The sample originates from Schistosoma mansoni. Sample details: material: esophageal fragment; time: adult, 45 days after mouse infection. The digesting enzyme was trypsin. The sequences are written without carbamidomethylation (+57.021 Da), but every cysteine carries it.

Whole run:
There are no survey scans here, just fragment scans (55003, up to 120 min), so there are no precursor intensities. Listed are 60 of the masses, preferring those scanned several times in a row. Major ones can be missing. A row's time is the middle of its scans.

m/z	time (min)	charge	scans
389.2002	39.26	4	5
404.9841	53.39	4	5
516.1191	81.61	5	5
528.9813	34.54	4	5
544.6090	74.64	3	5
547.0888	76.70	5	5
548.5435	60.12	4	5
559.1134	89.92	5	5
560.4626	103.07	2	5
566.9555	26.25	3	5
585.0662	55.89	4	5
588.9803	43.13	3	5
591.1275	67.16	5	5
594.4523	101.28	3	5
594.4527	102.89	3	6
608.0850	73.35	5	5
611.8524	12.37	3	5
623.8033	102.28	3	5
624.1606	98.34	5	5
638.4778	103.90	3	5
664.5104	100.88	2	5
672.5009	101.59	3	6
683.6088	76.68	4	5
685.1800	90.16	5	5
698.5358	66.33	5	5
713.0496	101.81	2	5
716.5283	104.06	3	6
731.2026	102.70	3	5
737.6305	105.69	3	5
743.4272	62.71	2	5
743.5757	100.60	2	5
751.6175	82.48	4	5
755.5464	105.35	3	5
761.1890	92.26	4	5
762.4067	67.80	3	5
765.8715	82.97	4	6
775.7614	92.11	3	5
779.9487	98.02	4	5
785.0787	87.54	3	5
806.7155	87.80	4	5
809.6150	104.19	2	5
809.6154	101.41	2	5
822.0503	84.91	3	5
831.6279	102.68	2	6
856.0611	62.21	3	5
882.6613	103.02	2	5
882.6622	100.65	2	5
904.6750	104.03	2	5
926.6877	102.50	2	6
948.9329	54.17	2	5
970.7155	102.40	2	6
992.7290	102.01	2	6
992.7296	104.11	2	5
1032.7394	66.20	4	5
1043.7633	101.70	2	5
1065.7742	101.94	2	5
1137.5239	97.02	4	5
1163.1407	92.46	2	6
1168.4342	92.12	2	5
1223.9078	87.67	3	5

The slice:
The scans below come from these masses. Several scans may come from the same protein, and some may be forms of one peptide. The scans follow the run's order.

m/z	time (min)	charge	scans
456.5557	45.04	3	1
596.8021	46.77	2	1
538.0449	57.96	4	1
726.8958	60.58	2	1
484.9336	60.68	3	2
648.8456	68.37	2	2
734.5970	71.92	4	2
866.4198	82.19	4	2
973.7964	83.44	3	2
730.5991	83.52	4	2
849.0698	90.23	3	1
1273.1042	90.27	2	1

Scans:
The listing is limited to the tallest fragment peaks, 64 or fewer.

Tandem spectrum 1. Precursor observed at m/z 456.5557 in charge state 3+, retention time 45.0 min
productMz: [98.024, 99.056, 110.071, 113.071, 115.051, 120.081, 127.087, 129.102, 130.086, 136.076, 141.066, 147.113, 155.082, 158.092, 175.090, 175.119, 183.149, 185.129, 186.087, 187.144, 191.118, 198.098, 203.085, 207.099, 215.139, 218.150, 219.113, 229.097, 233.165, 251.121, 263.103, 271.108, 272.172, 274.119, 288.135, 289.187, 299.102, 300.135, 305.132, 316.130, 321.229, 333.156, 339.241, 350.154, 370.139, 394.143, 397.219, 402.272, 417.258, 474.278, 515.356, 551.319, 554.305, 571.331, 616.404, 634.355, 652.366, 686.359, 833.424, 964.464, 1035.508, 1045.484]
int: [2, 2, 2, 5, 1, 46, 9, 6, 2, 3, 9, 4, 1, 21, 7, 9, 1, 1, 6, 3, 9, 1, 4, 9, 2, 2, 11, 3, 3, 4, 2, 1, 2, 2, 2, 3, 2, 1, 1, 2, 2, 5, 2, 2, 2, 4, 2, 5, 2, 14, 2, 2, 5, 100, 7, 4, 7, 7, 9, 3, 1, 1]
Match: NAFAMFDPGNKR
How sure: 0.99
Interpreted peaks:
mz,ion
571.331,y5+
120.081,F immonium
158.092,a2+
474.278,y4+
219.113,AF internal
191.118,AF-CO internal
175.119,y1+
833.424,y7+
127.087,PG-CO internal
175.090,AM-CO internal
686.359,y6+
186.087,b2+
554.305,y5-NH3+
333.156,b3+
203.085,AM internal
394.143,MFD internal
964.464,y8+
316.130,b3-NH3+
263.103,FD internal
417.258,y3+
350.154,FAM internal
397.219,PGNK internal
155.082,PG internal
1035.508,y9+
Probable second peptide in the scan: KPLPDTVTILAAK (3+, m/z 456.28): y1+ 147.113, y2+ 218.150, y3+ 289.187, b3+ 339.241, y4+ 402.272, y5+ 515.356, b5+ 551.319, y6+ 616.404, b6+ 652.366

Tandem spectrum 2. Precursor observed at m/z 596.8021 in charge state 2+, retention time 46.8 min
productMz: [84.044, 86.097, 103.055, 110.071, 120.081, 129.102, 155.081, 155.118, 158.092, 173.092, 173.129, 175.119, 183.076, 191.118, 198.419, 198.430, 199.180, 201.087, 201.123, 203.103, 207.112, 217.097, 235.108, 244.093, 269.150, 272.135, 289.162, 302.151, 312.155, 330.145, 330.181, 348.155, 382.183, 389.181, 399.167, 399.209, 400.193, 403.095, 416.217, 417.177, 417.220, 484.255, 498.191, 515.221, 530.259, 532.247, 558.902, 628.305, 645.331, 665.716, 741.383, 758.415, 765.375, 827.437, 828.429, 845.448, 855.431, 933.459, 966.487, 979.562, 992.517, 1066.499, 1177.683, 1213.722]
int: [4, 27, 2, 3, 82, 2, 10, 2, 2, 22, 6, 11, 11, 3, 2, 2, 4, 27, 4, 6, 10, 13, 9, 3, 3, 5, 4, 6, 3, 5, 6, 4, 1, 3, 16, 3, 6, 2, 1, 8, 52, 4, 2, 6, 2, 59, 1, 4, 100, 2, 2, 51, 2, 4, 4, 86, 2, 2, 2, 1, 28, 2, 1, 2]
Match: EAFSLIDQNR
How sure: 0.99
Interpreted peaks:
mz,ion
645.331,y5+
845.448,y7+
120.081,F immonium
532.247,y4+
417.220,y3+
758.415,y6+
992.517,y8+
86.097,L/I immonium
201.087,b2+
173.092,a2+
217.097,FS-H2O internal
183.076,b2-H2O+
175.119,y1+
207.112,FS-CO internal
235.108,FS internal
417.177,b4-H2O+
173.129,SL-CO internal
400.193,y3-NH3+
515.221,y4-NH3+
330.145,b3-H2O+
272.135,y2-NH3+
84.044,E-H2O immonium
348.155,b3+
201.123,SL internal
827.437,y7-H2O+
289.162,y2+
628.305,y5-NH3+
399.209,y3-H2O+
244.093,DQ internal
158.092,y1-NH3+
530.259,b5-H2O+
741.383,y6-NH3+

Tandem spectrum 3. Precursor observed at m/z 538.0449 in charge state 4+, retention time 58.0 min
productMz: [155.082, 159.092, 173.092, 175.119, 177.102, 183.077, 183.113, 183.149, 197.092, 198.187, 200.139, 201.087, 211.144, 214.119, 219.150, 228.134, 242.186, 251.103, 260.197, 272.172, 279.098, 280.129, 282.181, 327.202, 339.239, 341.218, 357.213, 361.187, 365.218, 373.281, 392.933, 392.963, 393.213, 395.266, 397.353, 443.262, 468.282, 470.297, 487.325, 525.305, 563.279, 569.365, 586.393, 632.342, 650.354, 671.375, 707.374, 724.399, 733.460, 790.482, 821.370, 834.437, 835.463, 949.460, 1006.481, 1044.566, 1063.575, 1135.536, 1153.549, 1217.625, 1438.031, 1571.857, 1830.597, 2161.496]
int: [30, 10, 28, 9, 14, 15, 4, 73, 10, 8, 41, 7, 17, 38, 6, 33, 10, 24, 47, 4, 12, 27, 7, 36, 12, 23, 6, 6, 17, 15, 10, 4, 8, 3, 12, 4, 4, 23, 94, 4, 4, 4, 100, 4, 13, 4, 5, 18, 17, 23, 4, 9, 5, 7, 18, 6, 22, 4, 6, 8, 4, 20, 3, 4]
Match: EAPIKEGKLDYDGFVNLIK
How sure: 0.90
Interpreted peaks:
mz,ion
586.393,y5+
487.325,y4+
183.149,PI-CO internal
260.197,y2+
200.139,NL-CO internal
214.119,VN internal
327.202,VNL internal
228.134,NL internal
173.092,a2+
280.129,b3-H2O+
251.103,DY-CO internal
470.297,y4-NH3+
790.482,y7+
341.218,NLI internal
1063.575,b10-H2O+
733.460,y6+
211.144,PI internal
183.077,b2-H2O+
373.281,y3+
279.098,DY internal
339.239,PIK internal
242.186,y2-H2O+
393.213,b4-H2O+
201.087,b2+
282.181,API internal
361.187,FVN internal
357.213,KLD internal
707.374,b7-H2O+
835.463,b8-H2O+
525.305,PIKEG internal
569.365,y5-NH3+
443.262,KEGK internal
468.282,PIKE internal

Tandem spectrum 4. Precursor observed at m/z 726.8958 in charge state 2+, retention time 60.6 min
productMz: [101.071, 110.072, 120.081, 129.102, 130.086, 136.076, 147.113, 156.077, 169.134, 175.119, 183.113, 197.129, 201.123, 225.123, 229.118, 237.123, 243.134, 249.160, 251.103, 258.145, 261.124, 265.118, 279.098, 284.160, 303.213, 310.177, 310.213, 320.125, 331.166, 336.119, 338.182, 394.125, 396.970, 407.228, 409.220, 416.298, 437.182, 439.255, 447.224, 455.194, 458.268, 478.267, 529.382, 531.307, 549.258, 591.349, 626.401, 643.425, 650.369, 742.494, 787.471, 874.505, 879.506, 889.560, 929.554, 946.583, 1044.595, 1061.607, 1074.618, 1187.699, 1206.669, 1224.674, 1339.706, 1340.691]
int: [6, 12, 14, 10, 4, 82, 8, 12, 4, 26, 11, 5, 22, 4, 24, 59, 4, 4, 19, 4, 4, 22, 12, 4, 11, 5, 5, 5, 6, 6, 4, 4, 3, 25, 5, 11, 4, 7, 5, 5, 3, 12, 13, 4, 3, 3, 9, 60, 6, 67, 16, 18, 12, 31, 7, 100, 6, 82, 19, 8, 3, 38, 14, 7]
Match: LDYDGFVNLIKR
How sure: 0.99
Interpreted peaks:
mz,ion
946.583,y8+
136.076,Y immonium
1061.607,y9+
742.494,y6+
643.425,y5+
1224.674,y10+
889.560,y7+
175.119,y1+
229.118,b2+
201.123,a2+
251.103,DY-CO internal
120.081,F immonium
1339.706,y11+
529.382,y4+
279.098,DY internal
303.213,y2+
416.298,y3+
626.401,y5-NH3+
929.554,y8-NH3+
336.119,YDG internal
320.125,DGF internal
531.307,y9++
394.125,DYD internal
1206.669,y10-H2O+

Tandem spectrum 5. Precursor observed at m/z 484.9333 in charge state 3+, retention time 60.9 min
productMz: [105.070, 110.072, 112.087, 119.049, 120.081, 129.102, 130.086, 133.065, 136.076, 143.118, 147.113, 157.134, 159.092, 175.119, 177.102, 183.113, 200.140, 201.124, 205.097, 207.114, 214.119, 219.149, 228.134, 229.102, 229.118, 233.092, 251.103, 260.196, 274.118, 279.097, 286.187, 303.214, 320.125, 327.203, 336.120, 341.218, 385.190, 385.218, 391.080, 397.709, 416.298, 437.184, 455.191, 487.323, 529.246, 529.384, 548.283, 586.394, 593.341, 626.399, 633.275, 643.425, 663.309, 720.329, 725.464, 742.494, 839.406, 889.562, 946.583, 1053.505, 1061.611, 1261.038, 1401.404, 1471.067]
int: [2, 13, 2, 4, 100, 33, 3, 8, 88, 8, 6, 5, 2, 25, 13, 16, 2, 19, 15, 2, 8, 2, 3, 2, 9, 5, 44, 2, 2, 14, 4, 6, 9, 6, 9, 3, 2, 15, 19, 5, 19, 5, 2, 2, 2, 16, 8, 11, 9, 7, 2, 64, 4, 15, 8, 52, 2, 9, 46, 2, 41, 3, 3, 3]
Same neutral mass as scan 4, in a different charge state and at about the same time. Recurring here: that scan's y2+, y3+, y4+, y5+, y6+, y7+, y8+ and y9+.
Match: LDYDGFVNLIKR
How sure: 0.99
Interpreted peaks:
mz,ion
120.081,F immonium
136.076,Y immonium
643.425,y5+
742.494,y6+
946.583,y8+
251.103,DY-CO internal
1061.611,y9+
175.119,y1+
416.298,y3+
201.124,a2+
529.384,y4+
205.097,GF internal
279.097,DY internal
177.102,GF-CO internal
229.118,b2+
889.562,y7+
336.120,YDG internal
320.125,DGF internal
725.464,y6-NH3+
214.119,VN internal
626.399,y5-NH3+
303.214,y2+
327.203,VNL internal
286.187,y2-NH3+
228.134,NL internal
341.218,NLI internal
200.140,y3-NH3++
112.087,R-NH3 immonium

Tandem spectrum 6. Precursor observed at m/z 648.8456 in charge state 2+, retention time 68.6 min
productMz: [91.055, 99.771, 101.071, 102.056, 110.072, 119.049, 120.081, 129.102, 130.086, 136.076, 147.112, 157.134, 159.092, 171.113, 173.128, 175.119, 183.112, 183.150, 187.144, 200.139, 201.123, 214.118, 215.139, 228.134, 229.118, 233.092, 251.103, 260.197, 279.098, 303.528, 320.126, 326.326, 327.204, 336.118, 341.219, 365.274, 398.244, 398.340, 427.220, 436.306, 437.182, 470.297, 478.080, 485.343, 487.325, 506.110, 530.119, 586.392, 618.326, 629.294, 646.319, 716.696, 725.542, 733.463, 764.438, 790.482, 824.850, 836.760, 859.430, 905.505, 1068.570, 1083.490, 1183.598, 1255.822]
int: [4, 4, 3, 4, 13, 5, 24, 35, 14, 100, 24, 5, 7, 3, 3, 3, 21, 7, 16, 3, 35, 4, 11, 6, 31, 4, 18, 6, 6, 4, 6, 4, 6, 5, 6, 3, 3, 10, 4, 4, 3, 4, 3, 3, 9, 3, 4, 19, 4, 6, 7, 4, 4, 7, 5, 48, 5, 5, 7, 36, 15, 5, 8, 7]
Compared with scan 4, the neutral mass is about 156.10 Da lighter. The peaks in common include scan 4's b2+. Moved by the same mass: scan 4's y2+ to 147.112 (y1+ here), y3+ to 260.197 (y2+ here), y5+ to 487.325 (y4+ here), y6+ to 586.392 (y5+ here), y7+ to 733.463 (y6+ here).
Match: LDYDGFVNLIK
How sure: 0.99
Interpreted peaks:
mz,ion
136.076,Y immonium
790.482,y7+
905.505,y8+
129.102,y1-H2O+
201.123,a2+
229.118,b2+
147.112,y1+
120.081,F immonium
586.392,y5+
251.103,DY-CO internal
1068.570,y9+
130.086,y1-NH3+
487.325,y4+
1183.598,y10+
733.463,y6+
341.219,NLI internal
279.098,DY internal
327.204,VNL internal
320.126,DGF internal
228.134,NL internal
260.197,y2+
336.118,YDG internal
470.297,y4-NH3+
214.118,VN internal
200.139,NL-CO internal

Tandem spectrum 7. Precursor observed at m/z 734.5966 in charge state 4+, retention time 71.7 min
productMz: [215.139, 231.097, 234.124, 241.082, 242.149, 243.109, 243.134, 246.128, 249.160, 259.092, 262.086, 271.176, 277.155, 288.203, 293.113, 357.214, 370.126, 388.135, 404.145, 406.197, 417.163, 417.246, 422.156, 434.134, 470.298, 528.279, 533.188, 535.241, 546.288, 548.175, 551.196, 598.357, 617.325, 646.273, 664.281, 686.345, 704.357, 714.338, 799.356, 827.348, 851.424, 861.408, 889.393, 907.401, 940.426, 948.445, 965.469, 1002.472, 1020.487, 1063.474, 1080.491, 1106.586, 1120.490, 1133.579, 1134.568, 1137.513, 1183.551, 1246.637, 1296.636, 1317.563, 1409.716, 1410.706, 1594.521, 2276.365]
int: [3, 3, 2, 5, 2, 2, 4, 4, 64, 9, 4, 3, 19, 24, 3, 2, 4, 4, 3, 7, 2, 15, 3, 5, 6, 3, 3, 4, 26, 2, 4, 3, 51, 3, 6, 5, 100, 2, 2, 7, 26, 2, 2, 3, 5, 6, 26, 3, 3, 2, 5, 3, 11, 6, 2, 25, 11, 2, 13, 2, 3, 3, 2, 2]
Match: YLEEEYIKDLLQNM[Oxidation]GDNFSAEEIR
How sure: 0.99
Interpreted peaks:
mz,ion
704.357,y6+
249.160,a2+
617.325,y5+
546.288,y4+
851.424,y7+
965.469,y8+
1137.513,y10+
288.203,y2+
277.155,b2+
417.246,y3+
1296.636,b10+
1183.551,b9+
1120.490,y10-NH3+
259.092,EE internal
406.197,b3+
827.348,b6+
470.298,IKDL internal
664.281,b5+
948.445,y8-NH3+
686.345,y6-H2O+
1080.491,y9+
940.426,b7+
241.082,EE-H2O internal
434.134,NM[Oxidation]GD internal
243.134,LE internal
551.196,EEEY internal
370.126,EEE-H2O internal
535.241,b4+
262.086,NM[Oxidation] internal
388.135,EEE internal
646.273,b5-H2O+
271.176,y2-NH3+
422.156,EEY internal
1409.716,b11+
293.113,EY internal
528.279,y4-H2O+
404.145,EEY-H2O internal
215.139,LE-CO internal
231.097,EE-CO internal
799.356,a6+
1063.474,y9-NH3+
417.163,SAEE internal
243.109,QN internal
357.214,IKD internal
242.149,LQ internal

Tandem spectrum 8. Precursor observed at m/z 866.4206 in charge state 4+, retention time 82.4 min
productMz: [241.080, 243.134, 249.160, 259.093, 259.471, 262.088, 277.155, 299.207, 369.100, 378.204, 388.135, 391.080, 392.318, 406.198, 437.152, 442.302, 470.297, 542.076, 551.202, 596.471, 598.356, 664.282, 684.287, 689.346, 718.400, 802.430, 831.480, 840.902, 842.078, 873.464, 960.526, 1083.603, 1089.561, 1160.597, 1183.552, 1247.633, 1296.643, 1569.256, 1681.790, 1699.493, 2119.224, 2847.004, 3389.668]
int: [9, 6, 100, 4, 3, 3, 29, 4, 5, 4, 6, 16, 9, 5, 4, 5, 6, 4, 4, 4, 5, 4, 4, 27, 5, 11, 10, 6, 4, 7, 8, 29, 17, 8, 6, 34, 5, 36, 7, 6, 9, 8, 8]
Relative to scan 7, the neutral mass is about 527.30 Da heavier. The peaks in common include scan 7's b2+, b3+, b5+, b9+ and b10+.
Match: YLEEEYIKDLLQNMGDNFSAEEIRQTWK
How sure: 0.90
Interpreted peaks:
mz,ion
249.160,a2+
1247.633,y10+
277.155,b2+
689.346,y11-NH3++
1089.561,y8+
831.480,y6+
241.080,EE-H2O internal
960.526,y7+
1160.597,y9+
840.902,y14++
1183.552,b9+
470.297,IKDL internal
243.134,LE internal
388.135,EEE internal
718.400,y5+
1296.643,b10+
406.198,b3+
664.282,b5+
378.204,a3+
551.202,EEEY internal
259.093,EE internal

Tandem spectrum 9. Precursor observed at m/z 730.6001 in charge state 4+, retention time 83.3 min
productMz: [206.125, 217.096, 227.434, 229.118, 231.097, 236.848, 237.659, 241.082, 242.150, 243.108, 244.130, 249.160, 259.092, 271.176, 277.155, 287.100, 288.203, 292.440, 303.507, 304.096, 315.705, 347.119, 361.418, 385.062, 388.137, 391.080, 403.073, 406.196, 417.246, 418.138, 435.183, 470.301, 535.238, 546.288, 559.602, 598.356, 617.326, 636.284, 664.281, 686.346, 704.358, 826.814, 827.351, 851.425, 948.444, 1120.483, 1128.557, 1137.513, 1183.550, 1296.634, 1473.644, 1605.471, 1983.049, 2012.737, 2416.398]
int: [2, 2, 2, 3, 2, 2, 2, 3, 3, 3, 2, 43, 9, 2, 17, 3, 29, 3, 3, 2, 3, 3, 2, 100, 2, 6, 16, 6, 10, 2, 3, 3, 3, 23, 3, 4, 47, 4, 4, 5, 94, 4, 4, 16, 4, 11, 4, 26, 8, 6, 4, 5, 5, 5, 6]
Against scan 7, the neutral mass is about 15.99 Da lighter. Shared peaks include scan 7's b10+, y2+, y3+, y4+, y5+, y6+, y7+ and y10+.
Match: YLEEEYIKDLLQNMGDNFSAEEIR
How sure: 0.99
Interpreted peaks:
mz,ion
704.358,y6+
617.326,y5+
249.160,a2+
288.203,y2+
1137.513,y10+
546.288,y4+
277.155,b2+
851.425,y7+
1120.483,y10-NH3+
417.246,y3+
259.092,EE internal
1183.550,b9+
1296.634,b10+
406.196,b3+
686.346,y6-H2O+
664.281,b5+
636.284,a5+
948.444,y8-NH3+
827.351,b6+
1128.557,y19++
535.238,b4+
287.100,GDN internal
241.082,EE-H2O internal
242.150,LQ internal
243.108,QN internal
229.118,DL internal
244.130,KD internal
271.176,y2-NH3+
388.137,EEE internal
231.097,EE-CO internal
418.138,NMGD internal
304.096,MGD internal

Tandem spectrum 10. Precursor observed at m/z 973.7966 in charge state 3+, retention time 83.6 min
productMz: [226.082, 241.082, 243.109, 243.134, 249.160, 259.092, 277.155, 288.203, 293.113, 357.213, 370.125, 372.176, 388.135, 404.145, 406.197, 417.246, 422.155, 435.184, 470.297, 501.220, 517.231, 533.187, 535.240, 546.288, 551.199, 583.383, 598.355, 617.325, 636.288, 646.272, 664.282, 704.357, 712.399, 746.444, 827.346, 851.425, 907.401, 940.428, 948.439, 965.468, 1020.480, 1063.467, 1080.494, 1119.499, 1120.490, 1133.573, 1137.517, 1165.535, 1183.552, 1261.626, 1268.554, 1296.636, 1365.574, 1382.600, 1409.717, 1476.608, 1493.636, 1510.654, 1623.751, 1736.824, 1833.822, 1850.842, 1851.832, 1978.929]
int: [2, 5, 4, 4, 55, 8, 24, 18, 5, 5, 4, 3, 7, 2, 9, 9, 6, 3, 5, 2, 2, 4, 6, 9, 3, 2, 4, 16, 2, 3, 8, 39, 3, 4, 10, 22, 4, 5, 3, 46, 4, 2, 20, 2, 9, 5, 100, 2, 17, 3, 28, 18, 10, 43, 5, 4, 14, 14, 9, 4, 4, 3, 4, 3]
The same neutral mass as scan 9, in a different charge state and at about the same time. Shared peaks include that scan's b10+, y2+, y3+, y4+, y5+, y6+, y7+ and y10+.
Match: YLEEEYIKDLLQNMGDNFSAEEIR
How sure: 0.99
Interpreted peaks:
mz,ion
1137.517,y10+
249.160,a2+
965.468,y8+
1382.600,y12+
704.357,y6+
1268.554,y11+
277.155,b2+
851.425,y7+
1080.494,y9+
288.203,y2+
1296.636,b10+
1183.552,b9+
617.325,y5+
1510.654,y13+
1493.636,y13-NH3+
827.346,b6+
1365.574,y12-NH3+
1120.490,y10-NH3+
406.197,b3+
1623.751,y14+
417.246,y3+
546.288,y4+
259.092,EE internal
664.282,b5+
388.135,EEE internal
422.155,EEY internal
535.240,b4+
940.428,b7+
241.082,EE-H2O internal
470.297,IKDL internal
357.213,IKD internal
293.113,EY internal
1409.717,b11+
370.125,EEE-H2O internal
1736.824,y15+
243.134,LE internal
243.109,QN internal
372.176,LEE internal
551.199,EEEY internal
646.272,b5-H2O+
948.439,y8-NH3+
501.220,LEEE internal
1165.535,b9-H2O+
517.231,b4-H2O+
404.145,EEY-H2O internal
636.288,a5+
1119.499,y10-H2O+
1063.467,y9-NH3+

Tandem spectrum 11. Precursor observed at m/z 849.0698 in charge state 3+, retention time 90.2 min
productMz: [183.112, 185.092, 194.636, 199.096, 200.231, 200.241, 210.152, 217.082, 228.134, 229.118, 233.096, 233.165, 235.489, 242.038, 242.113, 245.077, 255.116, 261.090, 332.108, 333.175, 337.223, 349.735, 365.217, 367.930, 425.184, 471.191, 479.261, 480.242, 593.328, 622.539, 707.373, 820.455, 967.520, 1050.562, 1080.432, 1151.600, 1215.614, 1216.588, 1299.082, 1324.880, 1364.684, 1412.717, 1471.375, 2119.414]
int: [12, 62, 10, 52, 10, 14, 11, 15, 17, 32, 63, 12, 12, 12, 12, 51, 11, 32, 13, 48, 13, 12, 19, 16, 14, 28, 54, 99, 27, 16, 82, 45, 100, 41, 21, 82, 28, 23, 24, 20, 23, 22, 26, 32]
Match: EMLDESPGPLNFTM[Oxidation]FINLFGEK
How sure: 0.90
Interpreted peaks:
mz,ion
967.520,y8+
480.242,y4+
707.373,y6+
233.096,a2+
185.092,SP internal
479.261,PGPLN internal
245.077,DE internal
333.175,y3+
820.455,y7+
1050.562,y9-CH4SO+
229.118,LD internal
261.090,b2+
1215.614,y10+
471.191,b4-H2O+
593.328,y5+
1412.717,y12-CH4SO+
365.217,PGPL internal
228.134,LN internal
217.082,ES internal
332.108,DES internal
242.113,SPG internal

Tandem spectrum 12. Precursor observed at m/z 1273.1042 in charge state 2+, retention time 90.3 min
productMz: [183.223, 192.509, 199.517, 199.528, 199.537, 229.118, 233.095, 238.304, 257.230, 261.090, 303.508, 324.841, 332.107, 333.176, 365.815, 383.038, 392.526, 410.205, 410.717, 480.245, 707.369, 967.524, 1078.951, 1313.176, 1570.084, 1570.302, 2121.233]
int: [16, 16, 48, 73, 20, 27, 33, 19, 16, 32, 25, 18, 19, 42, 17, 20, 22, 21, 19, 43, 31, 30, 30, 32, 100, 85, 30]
The same neutral mass as scan 11, at another charge and at about the same time. The peaks in common include that scan's b2+, y3+, y4+, y6+ and y8+.
Match: EMLDESPGPLNFTM[Oxidation]FINLFGEK
How sure: 0.60
Interpreted peaks:
mz,ion
480.245,y4+
333.176,y3+
233.095,a2+
261.090,b2+
707.369,y6+
967.524,y8+
332.107,DES internal

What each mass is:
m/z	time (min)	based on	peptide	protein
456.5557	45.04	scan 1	NAFAMFDPGNKR	Myosin regulatory light chain, putative (G4LUD9)
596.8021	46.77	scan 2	EAFSLIDQNR	Myosin regulatory light chain, putative (G4LUD9)
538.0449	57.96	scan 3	EAPIKEGKLDYDGFVNLIK	Myosin regulatory light chain, putative (G4LUD9)
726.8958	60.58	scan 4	LDYDGFVNLIKR	Myosin regulatory light chain, putative (G4LUD9)
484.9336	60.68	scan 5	LDYDGFVNLIKR	Myosin regulatory light chain, putative (G4LUD9)
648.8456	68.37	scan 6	LDYDGFVNLIK	Myosin regulatory light chain, putative (G4LUD9)
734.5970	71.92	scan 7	YLEEEYIKDLLQNM[Oxidation]GDNFSAEEIR	Myosin regulatory light chain, putative (G4LUD9)
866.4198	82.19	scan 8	YLEEEYIKDLLQNMGDNFSAEEIRQTWK	Myosin regulatory light chain, putative (G4LUD9)
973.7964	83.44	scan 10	YLEEEYIKDLLQNMGDNFSAEEIR	Myosin regulatory light chain, putative (G4LUD9)
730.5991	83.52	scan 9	YLEEEYIKDLLQNMGDNFSAEEIR	Myosin regulatory light chain, putative (G4LUD9)
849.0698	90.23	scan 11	EMLDESPGPLNFTM[Oxidation]FINLFGEK	Myosin regulatory light chain, putative (G4LUD9)
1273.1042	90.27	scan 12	EMLDESPGPLNFTM[Oxidation]FINLFGEK (uncertain)	Myosin regulatory light chain, putative (G4LUD9), if the peptide is right

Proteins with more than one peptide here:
- Scans 1, 2, 3, 4, 5, 6, 7, 8, 9, 10 and 11: 8 peptides of Myosin regulatory light chain, putative (G4LUD9). These scans cover residues 67-76, 103-124 and 136-195 of its 200 residues. Scan 12 may belong here too.